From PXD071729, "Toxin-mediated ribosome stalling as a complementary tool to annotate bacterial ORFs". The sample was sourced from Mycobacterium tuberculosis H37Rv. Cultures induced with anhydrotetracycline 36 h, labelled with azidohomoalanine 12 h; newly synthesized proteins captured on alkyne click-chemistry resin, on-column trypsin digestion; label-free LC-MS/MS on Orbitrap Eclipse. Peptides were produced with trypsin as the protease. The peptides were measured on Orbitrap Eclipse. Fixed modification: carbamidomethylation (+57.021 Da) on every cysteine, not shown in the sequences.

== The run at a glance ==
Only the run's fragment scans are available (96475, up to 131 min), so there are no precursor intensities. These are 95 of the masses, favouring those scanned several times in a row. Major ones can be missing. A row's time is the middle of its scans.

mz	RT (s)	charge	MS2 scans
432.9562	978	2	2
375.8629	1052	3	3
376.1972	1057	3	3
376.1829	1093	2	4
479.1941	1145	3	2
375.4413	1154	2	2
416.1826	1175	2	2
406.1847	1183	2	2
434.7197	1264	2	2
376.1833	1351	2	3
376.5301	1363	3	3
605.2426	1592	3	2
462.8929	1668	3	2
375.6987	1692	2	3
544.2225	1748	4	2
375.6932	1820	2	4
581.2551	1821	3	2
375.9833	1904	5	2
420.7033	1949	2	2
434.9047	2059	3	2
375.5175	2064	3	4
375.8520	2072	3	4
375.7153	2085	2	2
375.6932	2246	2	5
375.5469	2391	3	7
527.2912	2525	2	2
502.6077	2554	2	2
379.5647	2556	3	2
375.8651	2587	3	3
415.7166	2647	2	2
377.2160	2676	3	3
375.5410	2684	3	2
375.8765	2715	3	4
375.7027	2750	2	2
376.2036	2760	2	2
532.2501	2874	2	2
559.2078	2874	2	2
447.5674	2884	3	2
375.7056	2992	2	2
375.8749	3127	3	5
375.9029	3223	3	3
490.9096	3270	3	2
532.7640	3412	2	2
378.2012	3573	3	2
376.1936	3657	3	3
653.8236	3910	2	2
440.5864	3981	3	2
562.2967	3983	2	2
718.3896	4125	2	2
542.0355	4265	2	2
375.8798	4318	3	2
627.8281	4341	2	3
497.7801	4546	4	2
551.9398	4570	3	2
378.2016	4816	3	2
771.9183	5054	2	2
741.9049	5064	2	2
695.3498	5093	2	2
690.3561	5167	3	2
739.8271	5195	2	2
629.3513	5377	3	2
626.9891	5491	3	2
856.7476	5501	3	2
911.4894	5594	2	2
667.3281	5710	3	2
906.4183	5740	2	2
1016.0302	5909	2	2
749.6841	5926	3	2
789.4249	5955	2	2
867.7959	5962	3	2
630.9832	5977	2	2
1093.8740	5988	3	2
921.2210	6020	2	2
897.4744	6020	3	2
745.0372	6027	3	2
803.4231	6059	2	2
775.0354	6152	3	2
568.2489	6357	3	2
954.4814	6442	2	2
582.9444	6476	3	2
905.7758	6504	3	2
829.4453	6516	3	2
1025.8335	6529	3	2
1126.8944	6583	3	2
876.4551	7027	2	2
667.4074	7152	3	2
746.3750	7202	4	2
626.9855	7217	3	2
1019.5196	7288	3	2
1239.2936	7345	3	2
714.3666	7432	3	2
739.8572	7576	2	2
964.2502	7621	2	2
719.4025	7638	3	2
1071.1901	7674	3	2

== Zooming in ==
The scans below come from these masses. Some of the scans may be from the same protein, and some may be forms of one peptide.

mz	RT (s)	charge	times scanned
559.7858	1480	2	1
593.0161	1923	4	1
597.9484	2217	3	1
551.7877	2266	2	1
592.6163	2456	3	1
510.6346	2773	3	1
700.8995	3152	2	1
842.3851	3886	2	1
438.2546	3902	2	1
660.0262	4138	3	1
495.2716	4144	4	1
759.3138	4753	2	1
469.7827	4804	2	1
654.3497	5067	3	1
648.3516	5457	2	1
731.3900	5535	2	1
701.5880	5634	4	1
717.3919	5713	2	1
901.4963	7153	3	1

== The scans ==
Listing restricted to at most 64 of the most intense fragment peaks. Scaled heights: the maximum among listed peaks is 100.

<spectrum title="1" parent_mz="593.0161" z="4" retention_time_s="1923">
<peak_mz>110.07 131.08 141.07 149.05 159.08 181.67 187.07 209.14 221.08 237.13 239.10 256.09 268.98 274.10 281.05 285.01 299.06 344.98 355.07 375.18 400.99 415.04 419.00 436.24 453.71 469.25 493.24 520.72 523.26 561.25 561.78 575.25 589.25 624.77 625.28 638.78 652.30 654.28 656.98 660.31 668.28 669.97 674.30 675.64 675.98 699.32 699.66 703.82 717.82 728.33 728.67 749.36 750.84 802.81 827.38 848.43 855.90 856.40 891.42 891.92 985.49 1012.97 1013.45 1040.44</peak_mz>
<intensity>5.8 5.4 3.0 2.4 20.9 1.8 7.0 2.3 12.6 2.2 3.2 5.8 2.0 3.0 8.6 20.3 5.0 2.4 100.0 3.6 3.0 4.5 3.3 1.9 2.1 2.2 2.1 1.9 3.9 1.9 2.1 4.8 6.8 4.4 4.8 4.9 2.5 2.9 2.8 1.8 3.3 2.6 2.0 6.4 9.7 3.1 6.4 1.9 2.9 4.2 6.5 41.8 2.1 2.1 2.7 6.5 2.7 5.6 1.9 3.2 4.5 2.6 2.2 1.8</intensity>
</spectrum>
Peak labels:
436.24 → y4
523.26 → y5 +S
652.30 → y6 +E
749.36 → y7 +P
375.18 → y7++
848.43 → y8 +V
985.49 → y9 +H
493.24 → y9++
561.78 → y10++ +H
827.38 → y14++
855.90 → y15++ +G
891.42 → y16++ +A
1012.97 → y19++ +GGE
675.64 → y19+++
699.32 → y20+++ +A
728.33 → y21+++ +S
187.07 → b2 +DA
274.10 → b3 +S
256.09 → b3-H2O
159.08 → a2
110.07 → Imm-H
675.98 → y19+++ isotope
699.66 → y20+++ isotope
728.67 → y21+++ isotope
891.92 → y16++ isotope
Peptide call: DASAGGEAGHQEHHHVPESGFGR - confident, 99%

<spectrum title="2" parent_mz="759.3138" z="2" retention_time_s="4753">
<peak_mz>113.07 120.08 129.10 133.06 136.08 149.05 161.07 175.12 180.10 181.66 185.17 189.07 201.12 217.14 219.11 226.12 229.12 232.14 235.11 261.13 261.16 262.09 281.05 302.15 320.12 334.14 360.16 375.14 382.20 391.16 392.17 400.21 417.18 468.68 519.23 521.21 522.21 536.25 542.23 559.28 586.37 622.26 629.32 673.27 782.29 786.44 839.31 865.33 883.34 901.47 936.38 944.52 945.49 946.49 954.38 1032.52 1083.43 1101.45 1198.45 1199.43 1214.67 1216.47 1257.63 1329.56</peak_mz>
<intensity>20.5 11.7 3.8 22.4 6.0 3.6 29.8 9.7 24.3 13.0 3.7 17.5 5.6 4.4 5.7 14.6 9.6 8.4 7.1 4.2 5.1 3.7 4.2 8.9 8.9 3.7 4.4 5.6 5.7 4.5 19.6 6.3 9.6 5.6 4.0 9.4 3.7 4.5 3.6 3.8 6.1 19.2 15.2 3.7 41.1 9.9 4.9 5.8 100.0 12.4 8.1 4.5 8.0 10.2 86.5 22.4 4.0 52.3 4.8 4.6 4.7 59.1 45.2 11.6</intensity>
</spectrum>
Peak labels:
175.12 → y1 +R
232.14 → y2 +G
392.17 → y3 +C
521.21 → y4 +E
622.26 → y5 +T
782.29 → y6 +C
883.34 → y7 +T
954.38 → y8 +A
1101.45 → y9 +F
1216.47 → y10 +D
1329.56 → y11 +L
189.07 → b2 +GM
302.15 → b3 +L
417.18 → b4 +D
375.14 → y3-NH3
865.33 → y7-H2O
468.68 → y8-H2O++
1083.43 → y9-H2O
542.23 → y9-H2O++
161.07 → a2
201.12 → int LD-CO
219.11 → int FA
229.12 → int LD
262.09 → int TC
334.14 → int DFA
360.16 → int MLD
120.08 → Imm-F
Peptide call: GMLDFATCTECGR - confident, 99%
Probably mixed in: LM[Oxidation]PQMDAEVAALGR (2+), giving b2 261.13, y6 586.37, y9 901.47, y10 1032.52, y12 1257.63

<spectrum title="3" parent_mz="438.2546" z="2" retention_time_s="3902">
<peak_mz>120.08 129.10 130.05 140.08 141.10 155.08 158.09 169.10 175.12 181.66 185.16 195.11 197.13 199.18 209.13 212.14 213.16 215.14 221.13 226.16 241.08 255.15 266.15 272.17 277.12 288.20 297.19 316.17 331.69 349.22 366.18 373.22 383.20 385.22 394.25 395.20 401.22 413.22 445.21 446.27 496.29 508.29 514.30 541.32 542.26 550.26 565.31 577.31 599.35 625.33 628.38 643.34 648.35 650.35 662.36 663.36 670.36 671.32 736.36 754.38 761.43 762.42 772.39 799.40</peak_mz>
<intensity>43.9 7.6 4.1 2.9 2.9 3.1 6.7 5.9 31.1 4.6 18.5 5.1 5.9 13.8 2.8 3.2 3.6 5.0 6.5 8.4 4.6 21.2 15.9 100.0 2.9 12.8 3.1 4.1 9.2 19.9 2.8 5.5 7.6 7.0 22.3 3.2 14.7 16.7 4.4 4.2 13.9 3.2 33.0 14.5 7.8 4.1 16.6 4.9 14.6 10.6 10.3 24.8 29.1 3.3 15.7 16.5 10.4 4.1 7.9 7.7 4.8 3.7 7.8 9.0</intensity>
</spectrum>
Peak labels:
175.12 → y1 +R
288.20 → y2 +L
550.26 → y4 +M[Oxidation]D
663.36 → y5 +I
762.42 → y6 +V
213.16 → b2 +LV
158.09 → y1-NH3
385.22 → y3-H2O
599.35 → y5-CH4SO
185.16 → a2
Peptide call: LVIM[Oxidation]DLR - fairly confident, 90%
Probably mixed in: KPPAFEELEPR (3+), giving b2 226.16, y2 272.17, b4 394.25, y3 401.22, y4 514.30, b5 541.32, y5 643.34, b6 670.36, b7 799.40

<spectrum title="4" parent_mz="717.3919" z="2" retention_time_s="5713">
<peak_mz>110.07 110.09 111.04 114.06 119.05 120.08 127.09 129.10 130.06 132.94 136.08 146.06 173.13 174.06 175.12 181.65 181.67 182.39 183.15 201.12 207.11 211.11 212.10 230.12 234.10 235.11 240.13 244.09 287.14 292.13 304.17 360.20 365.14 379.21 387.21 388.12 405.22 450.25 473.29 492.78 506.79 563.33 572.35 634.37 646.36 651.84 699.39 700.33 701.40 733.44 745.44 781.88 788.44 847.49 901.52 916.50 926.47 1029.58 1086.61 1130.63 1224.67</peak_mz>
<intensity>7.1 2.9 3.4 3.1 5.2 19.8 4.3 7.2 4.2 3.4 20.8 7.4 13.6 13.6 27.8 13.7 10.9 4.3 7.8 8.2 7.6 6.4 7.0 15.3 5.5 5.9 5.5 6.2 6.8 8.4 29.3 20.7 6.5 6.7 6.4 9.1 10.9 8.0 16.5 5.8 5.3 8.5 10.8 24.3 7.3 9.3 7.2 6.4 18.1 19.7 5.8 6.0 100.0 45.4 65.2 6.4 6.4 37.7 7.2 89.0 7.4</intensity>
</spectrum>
Peak labels:
175.12 → y1 +R
360.20 → y3 +GQ
473.29 → y4 +L
572.35 → y5 +V
701.40 → y6 +E
788.44 → y7 +S
901.52 → y8 +I
1029.58 → y9 +Q
1130.63 → y10 +T
304.17 → b2 +IW[Trp->Kynurenin]
405.22 → b3 +T
646.36 → b5 +QI
651.84 → y11-H2O++
387.21 → b3-H2O
173.13 → int IS-CO
201.12 → int IS
212.10 → int TQ-H2O
230.12 → int TQ
292.13 → int W[Trp->Kynurenin]T
Peptide call: IW[Trp->Kynurenin]TQISEVLGQR - fairly confident, 90%

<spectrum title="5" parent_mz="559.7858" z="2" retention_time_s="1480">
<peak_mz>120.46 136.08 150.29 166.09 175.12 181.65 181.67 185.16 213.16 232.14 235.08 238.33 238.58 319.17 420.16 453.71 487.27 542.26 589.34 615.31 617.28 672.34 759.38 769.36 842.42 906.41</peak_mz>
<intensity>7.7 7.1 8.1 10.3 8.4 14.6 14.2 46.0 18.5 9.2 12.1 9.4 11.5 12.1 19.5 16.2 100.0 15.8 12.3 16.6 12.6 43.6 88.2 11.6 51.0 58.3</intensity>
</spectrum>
Peak labels:
175.12 → y1 +R
232.14 → y2 +G
319.17 → y3 +S
487.27 → y5 +PA
615.31 → y6 +Q
672.34 → y7 +G
759.38 → y8 +S
906.41 → y9 +M[Oxidation]
453.71 → y9++
213.16 → b2 +LV
842.42 → y9-CH4SO
185.16 → a2
235.08 → int M[Oxidation]S
420.16 → int M[Oxidation]SGQ
Peptide call: LVM[Oxidation]SGQPASGR - confident, 99%

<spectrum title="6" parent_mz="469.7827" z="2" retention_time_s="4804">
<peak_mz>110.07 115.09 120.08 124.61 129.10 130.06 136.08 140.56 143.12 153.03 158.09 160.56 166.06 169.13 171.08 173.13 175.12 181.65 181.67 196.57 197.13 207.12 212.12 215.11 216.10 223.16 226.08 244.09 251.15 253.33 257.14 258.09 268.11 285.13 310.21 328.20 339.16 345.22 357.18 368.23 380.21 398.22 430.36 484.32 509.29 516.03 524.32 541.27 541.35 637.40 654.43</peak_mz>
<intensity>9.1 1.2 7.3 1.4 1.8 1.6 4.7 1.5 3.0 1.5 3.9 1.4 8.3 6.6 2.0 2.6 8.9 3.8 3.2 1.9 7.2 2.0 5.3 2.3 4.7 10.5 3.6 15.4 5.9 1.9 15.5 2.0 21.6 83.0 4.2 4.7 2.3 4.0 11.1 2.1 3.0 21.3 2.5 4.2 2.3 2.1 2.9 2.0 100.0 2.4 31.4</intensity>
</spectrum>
Peak labels:
175.12 → y1 +R
345.22 → y3 +IG
541.35 → y5 +PV
654.43 → y6 +I
285.13 → b2 +FH
398.22 → b3 +I
158.09 → y1-NH3
215.11 → y2-NH3
328.20 → y3-NH3
524.32 → y5-NH3
637.40 → y6-NH3
380.21 → b3-H2O
257.14 → a2
169.13 → int PV-CO
197.13 → int PV
223.16 → int HI-CO
251.15 → int HI
310.21 → int IPV
110.07 → Imm-H
120.08 → Imm-F
Peptide call: FHIPVIGR - confident, 99%

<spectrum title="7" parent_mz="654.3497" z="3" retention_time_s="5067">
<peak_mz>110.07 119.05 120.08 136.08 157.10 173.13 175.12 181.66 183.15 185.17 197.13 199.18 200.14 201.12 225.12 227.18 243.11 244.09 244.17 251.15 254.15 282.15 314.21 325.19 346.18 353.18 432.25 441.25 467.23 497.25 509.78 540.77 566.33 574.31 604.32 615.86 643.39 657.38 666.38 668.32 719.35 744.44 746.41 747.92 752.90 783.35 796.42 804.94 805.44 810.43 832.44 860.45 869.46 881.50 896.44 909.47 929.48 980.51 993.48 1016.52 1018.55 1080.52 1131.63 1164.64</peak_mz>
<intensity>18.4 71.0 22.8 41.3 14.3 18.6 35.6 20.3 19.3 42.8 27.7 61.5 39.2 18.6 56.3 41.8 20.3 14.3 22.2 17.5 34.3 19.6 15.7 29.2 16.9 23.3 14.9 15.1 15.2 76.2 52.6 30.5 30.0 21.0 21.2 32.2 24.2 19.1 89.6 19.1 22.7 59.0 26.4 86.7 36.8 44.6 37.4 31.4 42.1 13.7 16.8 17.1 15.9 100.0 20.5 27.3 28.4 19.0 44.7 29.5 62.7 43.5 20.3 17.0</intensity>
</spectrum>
Peak labels:
175.12 → y1 +R
643.39 → y5
744.44 → y6 +T
881.50 → y7 +H
1018.55 → y8 +H
509.78 → y8++
1131.63 → y9 +L
566.33 → y9++
615.86 → y10++ +V
666.38 → y11++ +T
747.92 → y12++ +Y
804.94 → y13++ +N
225.12 → b2 +[Gln->pyro-Glu]-QL
282.15 → b3 +G
353.18 → b4 +A
467.23 → b5 +N
432.25 → y7-H2O++
657.38 → y11-H2O++
796.42 → y13-NH3++
860.45 → y15-NH3++
197.13 → a2
254.15 → a3
325.19 → a4
173.13 → int TV-CO
201.12 → int TV
243.11 → int GAN
251.15 → int LH
110.07 → Imm-H
136.08 → Imm-Y
805.44 → y13++ isotope
Peptide call: [Gln->pyro-Glu]-QLGANYTVLHHTQLLNR - confident, 99%
Probably mixed in: LLSPLDQM[Oxidation]FAR (2+), giving b2 227.18, b3 314.21, y5 668.32, y6 783.35, y8 993.48, y9 1080.52

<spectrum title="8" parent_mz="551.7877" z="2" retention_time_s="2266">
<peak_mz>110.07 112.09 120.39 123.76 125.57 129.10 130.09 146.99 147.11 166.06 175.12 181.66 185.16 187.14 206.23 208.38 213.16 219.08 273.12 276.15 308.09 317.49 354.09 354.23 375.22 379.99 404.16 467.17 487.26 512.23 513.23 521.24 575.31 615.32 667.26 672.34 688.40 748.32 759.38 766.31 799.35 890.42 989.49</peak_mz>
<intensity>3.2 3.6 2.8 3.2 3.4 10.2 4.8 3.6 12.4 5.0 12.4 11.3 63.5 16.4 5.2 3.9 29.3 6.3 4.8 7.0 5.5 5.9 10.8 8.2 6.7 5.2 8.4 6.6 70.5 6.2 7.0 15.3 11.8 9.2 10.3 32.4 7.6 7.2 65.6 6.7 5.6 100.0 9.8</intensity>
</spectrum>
Against scan 5, the neutral mass is about 16.00 Da lighter. Shared peaks include scan 5's b2, y1, y5, y6, y7 and y8. Shifted by that mass: that scan's y9 to 890.42.
Peak labels:
175.12 → y1 +R
487.26 → y5
615.32 → y6 +Q
672.34 → y7 +G
759.38 → y8 +S
890.42 → y9 +M
989.49 → y10 +V
213.16 → b2 +LV
185.16 → a2
219.08 → int MS
273.12 → int SGQ
404.16 → int MSGQ
112.09 → Imm-R-NH3
Peptide call: LVMSGQPASGR - confident, 99%

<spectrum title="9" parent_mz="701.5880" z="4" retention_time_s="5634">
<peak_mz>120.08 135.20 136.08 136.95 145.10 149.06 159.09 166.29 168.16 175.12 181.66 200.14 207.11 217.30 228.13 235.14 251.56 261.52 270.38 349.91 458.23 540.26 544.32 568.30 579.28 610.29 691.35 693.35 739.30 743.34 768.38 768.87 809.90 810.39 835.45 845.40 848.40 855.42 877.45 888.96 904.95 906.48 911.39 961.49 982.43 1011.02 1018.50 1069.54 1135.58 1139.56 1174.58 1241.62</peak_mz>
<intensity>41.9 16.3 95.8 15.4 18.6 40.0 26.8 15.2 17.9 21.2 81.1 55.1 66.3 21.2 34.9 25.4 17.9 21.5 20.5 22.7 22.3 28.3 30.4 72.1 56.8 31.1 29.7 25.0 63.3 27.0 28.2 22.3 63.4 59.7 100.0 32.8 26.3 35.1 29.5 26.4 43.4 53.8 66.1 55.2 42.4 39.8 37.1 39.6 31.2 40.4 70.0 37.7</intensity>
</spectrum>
Peak labels:
175.12 → y1 +R
579.28 → y4 +PFC
739.30 → y5 +C
911.39 → y7 +TA
982.43 → y8 +A
610.29 → y22++++
228.13 → b2 +IN
768.38 → b14++
809.90 → b15-H2O++
810.39 → b15-NH3++
845.40 → b16-H2O++
200.14 → a2
120.08 → Imm-F
Peptide call: INHERVDEALATDATAIATACPFCR isolated at M+1 - fairly confident, 90%

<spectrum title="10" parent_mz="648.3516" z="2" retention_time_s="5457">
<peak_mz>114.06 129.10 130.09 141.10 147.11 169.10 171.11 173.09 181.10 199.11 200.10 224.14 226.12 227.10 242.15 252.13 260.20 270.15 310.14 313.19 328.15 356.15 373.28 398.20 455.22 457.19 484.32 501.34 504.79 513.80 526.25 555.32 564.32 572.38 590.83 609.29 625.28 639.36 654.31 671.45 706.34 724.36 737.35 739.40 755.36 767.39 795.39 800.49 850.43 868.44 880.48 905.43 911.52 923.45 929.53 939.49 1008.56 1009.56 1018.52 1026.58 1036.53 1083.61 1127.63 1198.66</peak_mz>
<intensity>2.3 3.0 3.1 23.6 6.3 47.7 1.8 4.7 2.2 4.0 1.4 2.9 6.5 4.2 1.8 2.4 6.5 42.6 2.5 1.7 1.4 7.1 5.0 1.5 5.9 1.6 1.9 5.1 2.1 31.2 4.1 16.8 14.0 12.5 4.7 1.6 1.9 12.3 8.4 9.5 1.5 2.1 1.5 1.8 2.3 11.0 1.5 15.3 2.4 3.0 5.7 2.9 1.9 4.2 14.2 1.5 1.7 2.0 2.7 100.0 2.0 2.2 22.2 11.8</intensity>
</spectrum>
Peak labels:
147.11 → y1 +K
200.10 → b2 +AQ
129.10 → y1-H2O
130.09 → y1-NH3
609.29 → y5-H2O
880.48 → b9-NH3
Peptide call: AQVLLGSLDHDK - tentative, 60% or none of these - tentative, 40%

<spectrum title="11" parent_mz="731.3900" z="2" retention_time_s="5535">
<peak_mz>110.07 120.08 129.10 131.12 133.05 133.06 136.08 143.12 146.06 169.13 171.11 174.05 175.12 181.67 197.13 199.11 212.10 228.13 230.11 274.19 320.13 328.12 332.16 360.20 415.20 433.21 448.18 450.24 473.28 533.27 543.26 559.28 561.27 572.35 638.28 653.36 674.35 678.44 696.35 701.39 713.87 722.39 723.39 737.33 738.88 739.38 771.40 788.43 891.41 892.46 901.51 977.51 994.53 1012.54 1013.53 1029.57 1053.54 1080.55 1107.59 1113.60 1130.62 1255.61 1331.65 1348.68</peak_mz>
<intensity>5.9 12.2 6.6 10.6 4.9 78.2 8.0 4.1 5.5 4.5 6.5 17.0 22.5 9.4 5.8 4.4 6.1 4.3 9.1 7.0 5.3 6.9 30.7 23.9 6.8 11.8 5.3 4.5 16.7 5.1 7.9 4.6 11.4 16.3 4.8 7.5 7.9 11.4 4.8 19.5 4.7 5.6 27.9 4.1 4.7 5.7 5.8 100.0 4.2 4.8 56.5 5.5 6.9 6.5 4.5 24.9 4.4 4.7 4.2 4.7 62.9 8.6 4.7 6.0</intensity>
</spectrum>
Against scan 4, the neutral mass is about 28.00 Da heavier. Shared peaks include scan 4's y3, y4, y5, y6, y7, y8, y9 and y10. Shifted by that mass: scan 4's b2 to 332.16, b3 to 433.21, b5 to 674.35.
Peak labels:
175.12 → y1 +R
360.20 → y3 +GQ
473.28 → y4 +L
572.35 → y5 +V
701.39 → y6 +E
788.43 → y7 +S
901.51 → y8 +I
1029.57 → y9 +Q
1130.62 → y10 +T
1348.68 → y11 +W[Dioxidation]
332.16 → b2 +IW[Dioxidation]
433.21 → b3 +T
561.27 → b4 +Q
674.35 → b5 +I
771.40 → y7-NH3
1012.54 → y9-NH3
1331.65 → y11-NH3
415.20 → b3-H2O
543.26 → b4-H2O
533.27 → a4
722.39 → prec-H2O++
143.12 → int LG-CO
171.11 → int LG
212.10 → int TQ-H2O
230.11 → int TQ
320.13 → int W[Dioxidation]T
448.18 → int W[Dioxidation]TQ
Peptide call: IW[Dioxidation]TQISEVLGQR - fairly confident, 90%

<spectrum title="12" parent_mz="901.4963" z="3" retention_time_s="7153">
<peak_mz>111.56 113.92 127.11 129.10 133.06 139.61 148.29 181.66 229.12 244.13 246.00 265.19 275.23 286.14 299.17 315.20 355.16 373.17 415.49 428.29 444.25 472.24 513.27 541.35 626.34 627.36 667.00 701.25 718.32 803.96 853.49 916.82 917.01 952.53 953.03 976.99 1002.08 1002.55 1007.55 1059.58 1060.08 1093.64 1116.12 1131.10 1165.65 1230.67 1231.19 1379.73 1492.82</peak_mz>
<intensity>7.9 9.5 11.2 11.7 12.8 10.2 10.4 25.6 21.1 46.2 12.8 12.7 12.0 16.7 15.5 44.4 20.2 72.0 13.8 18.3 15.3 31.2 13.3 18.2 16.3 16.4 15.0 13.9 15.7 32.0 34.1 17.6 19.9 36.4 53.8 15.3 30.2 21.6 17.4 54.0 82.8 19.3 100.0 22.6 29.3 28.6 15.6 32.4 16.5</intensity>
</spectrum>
Peak labels:
315.20 → y3 +PAK
428.29 → y4 +L
1007.55 → y9
1379.73 → y13
1492.82 → y14 +L
952.53 → y18++
1002.08 → y19++ +V
1059.58 → y20++ +D
1116.12 → y21++ +L
1165.65 → y22++ +V
244.13 → b3 +SGV
373.17 → b4 +E
472.24 → b5 +V
129.10 → y1-H2O
853.49 → y8-NH3
355.16 → b4-H2O
444.25 → a5
229.12 → int VE
286.14 → int GVE
299.17 → int VAQ
953.03 → y18++ isotope
1060.08 → y20++ isotope
Peptide call: SGVEVLDVAQVLLGSLDHDKAQLPAK - fairly confident, 90%

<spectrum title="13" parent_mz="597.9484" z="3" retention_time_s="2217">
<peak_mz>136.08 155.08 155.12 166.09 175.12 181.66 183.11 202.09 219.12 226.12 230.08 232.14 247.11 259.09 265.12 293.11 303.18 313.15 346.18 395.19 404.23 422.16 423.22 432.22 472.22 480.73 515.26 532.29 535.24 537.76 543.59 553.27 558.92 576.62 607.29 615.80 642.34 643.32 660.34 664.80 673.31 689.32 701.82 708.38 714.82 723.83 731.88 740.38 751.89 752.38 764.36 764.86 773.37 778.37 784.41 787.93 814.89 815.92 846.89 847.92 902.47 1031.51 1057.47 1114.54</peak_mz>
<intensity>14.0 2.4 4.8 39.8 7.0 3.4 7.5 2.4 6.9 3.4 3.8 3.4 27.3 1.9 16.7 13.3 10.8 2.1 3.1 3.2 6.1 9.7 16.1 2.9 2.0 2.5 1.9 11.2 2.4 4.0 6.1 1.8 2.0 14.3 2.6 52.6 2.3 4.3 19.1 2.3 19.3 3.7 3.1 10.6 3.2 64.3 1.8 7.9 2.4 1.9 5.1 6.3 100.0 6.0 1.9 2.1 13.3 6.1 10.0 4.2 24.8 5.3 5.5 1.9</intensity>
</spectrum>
Peak labels:
175.12 → y1 +R
232.14 → y2 +G
303.18 → y3 +A
432.22 → y4 +E
689.32 → y6 +QE
423.22 → y7++ +R
480.73 → y8++ +D
537.76 → y9++ +N
615.80 → y11++ +GV
673.31 → y12++ +D
723.83 → y13++ +T
773.37 → y14++ +V
846.89 → y15++ +M[Oxidation]
247.11 → b2 +VM[Oxidation]
346.18 → b3 +V
1057.47 → y9-NH3
664.80 → y12-NH3++
764.36 → y14-H2O++
764.86 → y14-NH3++
814.89 → y15-CH4SO++
183.11 → b2-CH4SO
607.29 → b11-H2O++
219.12 → a2
576.62 → prec-CH4SO+++
259.09 → int EE
Peptide call: VM[Oxidation]VTDGVNDRQEEAGR - confident, 99%
Probably mixed in: YEELQQTAGR (2+), giving b2 293.11, y4 404.23, b3 422.16, y5 532.29, b4 535.24, y6 660.34, y8 902.47, y9 1031.51

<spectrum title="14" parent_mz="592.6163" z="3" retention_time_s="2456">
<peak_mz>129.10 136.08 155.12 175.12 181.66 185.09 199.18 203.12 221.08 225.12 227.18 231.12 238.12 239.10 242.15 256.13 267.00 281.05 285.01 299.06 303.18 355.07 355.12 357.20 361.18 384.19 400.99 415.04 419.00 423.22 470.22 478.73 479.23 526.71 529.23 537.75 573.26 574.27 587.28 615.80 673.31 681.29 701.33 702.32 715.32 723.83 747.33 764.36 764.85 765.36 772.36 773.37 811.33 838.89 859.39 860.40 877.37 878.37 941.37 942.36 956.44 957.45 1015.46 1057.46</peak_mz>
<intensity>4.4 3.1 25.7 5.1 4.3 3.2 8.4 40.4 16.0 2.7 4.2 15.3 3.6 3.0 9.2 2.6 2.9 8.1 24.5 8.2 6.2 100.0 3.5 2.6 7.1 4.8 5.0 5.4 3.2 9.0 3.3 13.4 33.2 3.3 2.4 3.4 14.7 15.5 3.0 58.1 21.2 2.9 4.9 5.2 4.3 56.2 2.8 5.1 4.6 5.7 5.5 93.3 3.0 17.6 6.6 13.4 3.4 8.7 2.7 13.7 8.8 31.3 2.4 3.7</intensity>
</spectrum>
Relative to scan 13, this peptide measures about 16.00 Da lighter. Recurring here: scan 13's y1, y3, y7++, y9++, y11++, y12++, y13++ and y14++. Moved by the same mass, divided by the ion's charge: scan 13's b2 to 231.12, y15++ to 838.89.
Peak labels:
175.12 → y1 +R
303.18 → y3 +AG
423.22 → y7++
537.75 → y9++ +ND
587.28 → y10++ +V
615.80 → y11++ +G
673.31 → y12++ +D
723.83 → y13++ +T
773.37 → y14++ +V
838.89 → y15++ +M
231.12 → b2 +VM
1057.46 → y9-NH3
529.23 → y9-NH3++
715.32 → y13-NH3++
764.36 → y14-H2O++
764.85 → y14-NH3++
203.12 → a2
765.36 → y14-NH3++ isotope
Peptide call: VMVTDGVNDRQEEAGR - confident, 99%

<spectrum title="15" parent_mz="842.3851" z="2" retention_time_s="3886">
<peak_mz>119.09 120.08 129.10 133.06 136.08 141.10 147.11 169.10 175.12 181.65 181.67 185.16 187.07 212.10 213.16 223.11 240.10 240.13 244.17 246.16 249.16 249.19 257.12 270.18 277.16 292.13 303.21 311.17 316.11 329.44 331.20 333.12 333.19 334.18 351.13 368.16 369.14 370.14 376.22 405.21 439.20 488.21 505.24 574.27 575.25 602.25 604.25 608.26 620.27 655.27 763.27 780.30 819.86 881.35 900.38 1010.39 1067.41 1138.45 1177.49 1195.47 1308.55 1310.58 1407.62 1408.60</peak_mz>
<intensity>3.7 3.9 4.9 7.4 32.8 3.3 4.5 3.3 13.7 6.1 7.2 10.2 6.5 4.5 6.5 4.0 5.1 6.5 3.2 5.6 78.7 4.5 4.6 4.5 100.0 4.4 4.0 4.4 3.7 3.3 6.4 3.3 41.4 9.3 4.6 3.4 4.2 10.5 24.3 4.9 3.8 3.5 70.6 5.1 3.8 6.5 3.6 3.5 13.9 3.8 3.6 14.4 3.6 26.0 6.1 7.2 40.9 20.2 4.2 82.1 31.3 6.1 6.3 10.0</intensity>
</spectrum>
Peak labels:
175.12 → y1 +R
246.16 → y2 +A
333.19 → y3 +S
505.24 → y5 +GD
620.27 → y6 +N[Deamidated]
780.30 → y7 +C
881.35 → y8 +T
1010.39 → y9 +E
1067.41 → y10 +G
1138.45 → y11 +A
1195.47 → y12 +G
1308.55 → y13 +L
1407.62 → y14 +V
277.16 → b2 +YL
376.22 → b3 +V
488.21 → y5-NH3
602.25 → y6-H2O
763.27 → y7-NH3
249.16 → a2
185.16 → int LV-CO
187.07 → int GE
213.16 → int LV
270.18 → int VLG
136.08 → Imm-Y
Peptide call: YLVLGAGETCN[Deamidated]GDSAR - confident, 99%

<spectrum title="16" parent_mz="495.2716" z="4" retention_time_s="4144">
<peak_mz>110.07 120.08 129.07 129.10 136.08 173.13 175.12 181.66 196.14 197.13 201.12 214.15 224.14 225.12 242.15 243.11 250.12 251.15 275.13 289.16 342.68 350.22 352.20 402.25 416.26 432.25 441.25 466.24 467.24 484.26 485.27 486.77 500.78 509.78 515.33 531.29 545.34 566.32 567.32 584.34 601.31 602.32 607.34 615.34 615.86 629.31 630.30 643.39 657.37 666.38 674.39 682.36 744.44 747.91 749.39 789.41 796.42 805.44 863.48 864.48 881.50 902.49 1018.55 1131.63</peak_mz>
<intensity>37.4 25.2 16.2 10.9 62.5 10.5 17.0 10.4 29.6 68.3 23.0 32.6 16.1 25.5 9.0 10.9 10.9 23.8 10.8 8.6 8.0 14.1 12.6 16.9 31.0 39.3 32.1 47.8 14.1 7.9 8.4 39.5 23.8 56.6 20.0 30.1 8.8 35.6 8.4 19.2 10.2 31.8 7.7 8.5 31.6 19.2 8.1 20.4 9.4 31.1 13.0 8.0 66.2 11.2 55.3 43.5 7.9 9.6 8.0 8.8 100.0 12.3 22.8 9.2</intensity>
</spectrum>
Relative to scan 7, the neutral mass is about 17.03 Da heavier. Recurring here: scan 7's y7, y8, y8++, y9, y9++, y10++, y11++ and y12++. Moved by the same mass: scan 7's b2 to 242.15, b5 to 484.26.
Peak labels:
175.12 → y1 +R
289.16 → y2 +N
402.25 → y3 +L
515.33 → y4 +L
643.39 → y5 +Q
744.44 → y6 +T
881.50 → y7 +H
441.25 → y7++
1018.55 → y8 +H
509.78 → y8++
1131.63 → y9 +L
566.32 → y9++
615.86 → y10++ +V
666.38 → y11++ +T
747.91 → y12++ +Y
242.15 → b2 +QL
484.26 → b5 +GAN
863.48 → y7-H2O
864.48 → y7-NH3
432.25 → y7-H2O++
500.78 → y8-H2O++
607.34 → y10-NH3++
657.37 → y11-H2O++
796.42 → y13-NH3++
224.14 → b2-H2O
225.12 → b2-NH3
352.20 → b4-H2O
466.24 → b5-H2O
629.31 → b6-H2O
214.15 → a2
129.07 → int GA
173.13 → int TV-CO
201.12 → int TV
243.11 → int GAN
251.15 → int LH
275.13 → int HH
350.22 → int VLH
110.07 → Imm-H
136.08 → Imm-Y
Peptide call: QLGANYTVLHHTQLLNR - confident, 99%
Probably mixed in: KQLDVIDELREK (3+), giving b4 485.27, y4 545.34, b5 584.34, y5 674.39, y6 789.41, y7 902.49

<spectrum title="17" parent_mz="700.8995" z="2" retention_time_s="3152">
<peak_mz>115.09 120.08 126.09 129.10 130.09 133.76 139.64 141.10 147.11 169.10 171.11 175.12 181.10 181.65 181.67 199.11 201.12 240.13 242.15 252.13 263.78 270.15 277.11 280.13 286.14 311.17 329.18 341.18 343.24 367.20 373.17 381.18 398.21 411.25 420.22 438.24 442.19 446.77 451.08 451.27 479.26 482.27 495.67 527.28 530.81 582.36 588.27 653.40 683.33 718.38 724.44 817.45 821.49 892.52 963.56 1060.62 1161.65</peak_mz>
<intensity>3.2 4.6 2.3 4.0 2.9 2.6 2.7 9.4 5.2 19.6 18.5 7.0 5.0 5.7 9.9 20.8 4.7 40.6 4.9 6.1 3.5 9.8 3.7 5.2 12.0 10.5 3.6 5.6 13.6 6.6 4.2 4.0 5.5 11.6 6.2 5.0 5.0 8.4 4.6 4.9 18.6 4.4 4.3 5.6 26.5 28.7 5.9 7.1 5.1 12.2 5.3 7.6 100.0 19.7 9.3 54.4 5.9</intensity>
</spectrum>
Peak labels:
147.11 → y1 +K
343.24 → y3 +PV
582.36 → y6 +PAA
653.40 → y7 +A
724.44 → y8 +A
821.49 → y9 +P
411.25 → y9++
892.52 → y10 +A
446.77 → y10++
963.56 → y11 +A
1060.62 → y12 +P
530.81 → y12++
1161.65 → y13 +T
240.13 → b3 +AAP
341.18 → b4 +T
438.24 → b5 +P
129.10 → y1-H2O
130.09 → y1-NH3
420.22 → b5-H2O
115.09 → a2
141.10 → int AP-CO
169.10 → int AP
171.11 → int PT-CO
181.10 → int PT-H2O
199.11 → int PT
252.13 → int APT-H2O
270.15 → int APT
311.17 → int AAPA
367.20 → int APTP
479.26 → int PAAPAA
Peptide call: AAPTPAAPAAPAAPVK - confident, 98%

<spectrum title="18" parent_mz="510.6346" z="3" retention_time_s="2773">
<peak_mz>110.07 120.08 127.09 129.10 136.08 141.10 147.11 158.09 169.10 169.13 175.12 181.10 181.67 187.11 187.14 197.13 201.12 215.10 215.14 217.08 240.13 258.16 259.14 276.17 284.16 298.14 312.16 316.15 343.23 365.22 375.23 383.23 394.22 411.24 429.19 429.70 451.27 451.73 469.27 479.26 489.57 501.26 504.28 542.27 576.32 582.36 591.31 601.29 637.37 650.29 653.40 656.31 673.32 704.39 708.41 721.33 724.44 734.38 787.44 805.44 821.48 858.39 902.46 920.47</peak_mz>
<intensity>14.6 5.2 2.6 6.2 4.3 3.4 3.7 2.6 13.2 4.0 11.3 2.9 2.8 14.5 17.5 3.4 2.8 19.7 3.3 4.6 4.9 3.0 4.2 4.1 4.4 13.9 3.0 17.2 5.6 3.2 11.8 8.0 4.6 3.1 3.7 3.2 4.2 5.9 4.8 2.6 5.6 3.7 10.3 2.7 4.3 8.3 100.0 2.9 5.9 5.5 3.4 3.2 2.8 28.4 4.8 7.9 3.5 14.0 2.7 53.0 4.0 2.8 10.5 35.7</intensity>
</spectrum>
Peak labels:
147.11 → y1 +K
343.23 → y3 +PV
582.36 → y6 +PAA
653.40 → y7 +A
724.44 → y8 +A
821.48 → y9 +P
411.24 → y9++
469.27 → b5
637.37 → b7 +PA
708.41 → b8 +A
805.44 → b9 +P
129.10 → y1-H2O
127.09 → b3-H2O++
451.27 → b5-H2O
787.44 → b9-H2O
394.22 → b9-H2O++
Peptide call: KAAPTPAAPAAPAAPVK isolated at M+1 - confident, 99%

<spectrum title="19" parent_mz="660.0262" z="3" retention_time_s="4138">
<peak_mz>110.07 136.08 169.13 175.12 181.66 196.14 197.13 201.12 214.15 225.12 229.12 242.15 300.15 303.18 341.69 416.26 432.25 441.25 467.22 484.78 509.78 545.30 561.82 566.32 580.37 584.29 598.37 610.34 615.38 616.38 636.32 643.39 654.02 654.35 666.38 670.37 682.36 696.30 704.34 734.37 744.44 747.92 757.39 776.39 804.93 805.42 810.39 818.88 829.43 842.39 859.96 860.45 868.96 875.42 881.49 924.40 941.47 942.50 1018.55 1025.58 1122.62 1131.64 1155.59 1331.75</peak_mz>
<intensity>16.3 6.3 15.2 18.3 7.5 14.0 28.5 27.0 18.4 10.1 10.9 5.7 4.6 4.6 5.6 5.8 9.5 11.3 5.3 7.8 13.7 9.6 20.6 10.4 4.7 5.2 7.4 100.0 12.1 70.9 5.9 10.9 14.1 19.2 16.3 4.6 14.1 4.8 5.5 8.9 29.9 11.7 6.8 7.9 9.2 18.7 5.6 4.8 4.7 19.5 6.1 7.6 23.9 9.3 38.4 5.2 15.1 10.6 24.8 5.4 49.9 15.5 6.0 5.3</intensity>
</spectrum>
Same neutral mass as scan 16, in a different charge state and at about the same time. Shared peaks include that scan's y7, y7++, y8, y8++, y9, y9++, y11++ and y12++.
Peak labels:
175.12 → y1 +R
643.39 → y5
744.44 → y6 +T
881.49 → y7 +H
441.25 → y7++
1018.55 → y8 +H
509.78 → y8++
1131.64 → y9 +L
566.32 → y9++
1331.75 → y11 +TV
666.38 → y11++
747.92 → y12++ +Y
804.93 → y13++ +N
868.96 → y15++ +GA
242.15 → b2 +QL
432.25 → y7-H2O++
859.96 → y15-H2O++
860.45 → y15-NH3++
225.12 → b2-NH3
467.22 → b5-NH3
829.43 → b8-H2O
942.50 → b9-H2O
214.15 → a2
654.02 → prec-H2O+++
654.35 → prec-NH3+++
201.12 → int TV
110.07 → Imm-H
136.08 → Imm-Y
Peptide call: QLGANYTVLHHTQLLNR - confident, 99%
Probably mixed in: DLLDNHDTIVCHEIQR (3+), giving b2 229.12, y2 303.18, y3 416.26, y4 545.30, y5 682.36, y6 842.39, b8 924.40, y9 1155.59

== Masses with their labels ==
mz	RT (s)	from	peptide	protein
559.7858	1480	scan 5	LVM[Oxidation]SGQPASGR	Probable iron-sulfur-binding reductase (O33268)
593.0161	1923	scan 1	DASAGGEAGHQEHHHVPESGFGR	Probable iron-sulfur-binding reductase (O33268)
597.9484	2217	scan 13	VM[Oxidation]VTDGVNDRQEEAGR	Probable iron-sulfur-binding reductase (O33268)
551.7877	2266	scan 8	LVMSGQPASGR	Probable iron-sulfur-binding reductase (O33268)
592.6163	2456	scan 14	VMVTDGVNDRQEEAGR	Probable iron-sulfur-binding reductase (O33268)
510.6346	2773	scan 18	KAAPTPAAPAAPAAPVK isolated at M+1	Probable iron-sulfur-binding reductase (O33268)
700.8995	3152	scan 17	AAPTPAAPAAPAAPVK	Probable iron-sulfur-binding reductase (O33268)
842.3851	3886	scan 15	YLVLGAGETCN[Deamidated]GDSAR	Probable iron-sulfur-binding reductase (O33268)
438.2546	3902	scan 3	LVIM[Oxidation]DLR	Probable iron-sulfur-binding reductase (O33268)
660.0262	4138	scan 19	QLGANYTVLHHTQLLNR	Probable iron-sulfur-binding reductase (O33268)
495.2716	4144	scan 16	QLGANYTVLHHTQLLNR	Probable iron-sulfur-binding reductase (O33268)
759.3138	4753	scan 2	GMLDFATCTECGR	Probable iron-sulfur-binding reductase (O33268)
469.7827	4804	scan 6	FHIPVIGR	Probable iron-sulfur-binding reductase (O33268)
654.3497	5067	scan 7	[Gln->pyro-Glu]-QLGANYTVLHHTQLLNR	Probable iron-sulfur-binding reductase (O33268)
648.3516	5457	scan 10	AQVLLGSLDHDK (uncertain)	Probable iron-sulfur-binding reductase (O33268), if the peptide is right
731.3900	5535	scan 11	IW[Dioxidation]TQISEVLGQR	Probable iron-sulfur-binding reductase (O33268)
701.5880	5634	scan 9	INHERVDEALATDATAIATACPFCR isolated at M+1	Probable iron-sulfur-binding reductase (O33268)
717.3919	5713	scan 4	IW[Trp->Kynurenin]TQISEVLGQR	Probable iron-sulfur-binding reductase (O33268)
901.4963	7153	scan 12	SGVEVLDVAQVLLGSLDHDKAQLPAK	Probable iron-sulfur-binding reductase (O33268)

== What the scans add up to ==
- Scans 1, 2, 3, 4, 5, 6, 7, 8, 9, 11, 12, 13, 14, 15, 16, 17, 18 and 19: 13 peptides of Probable iron-sulfur-binding reductase (Rv0338c, O33268). These scans cover residues 33-43, 51-62, 100-107, 288-300, 318-324, 339-361, 509-524, 574-590, 666-732 and 792-808 of its 882 residues. Scan 10 may belong here too.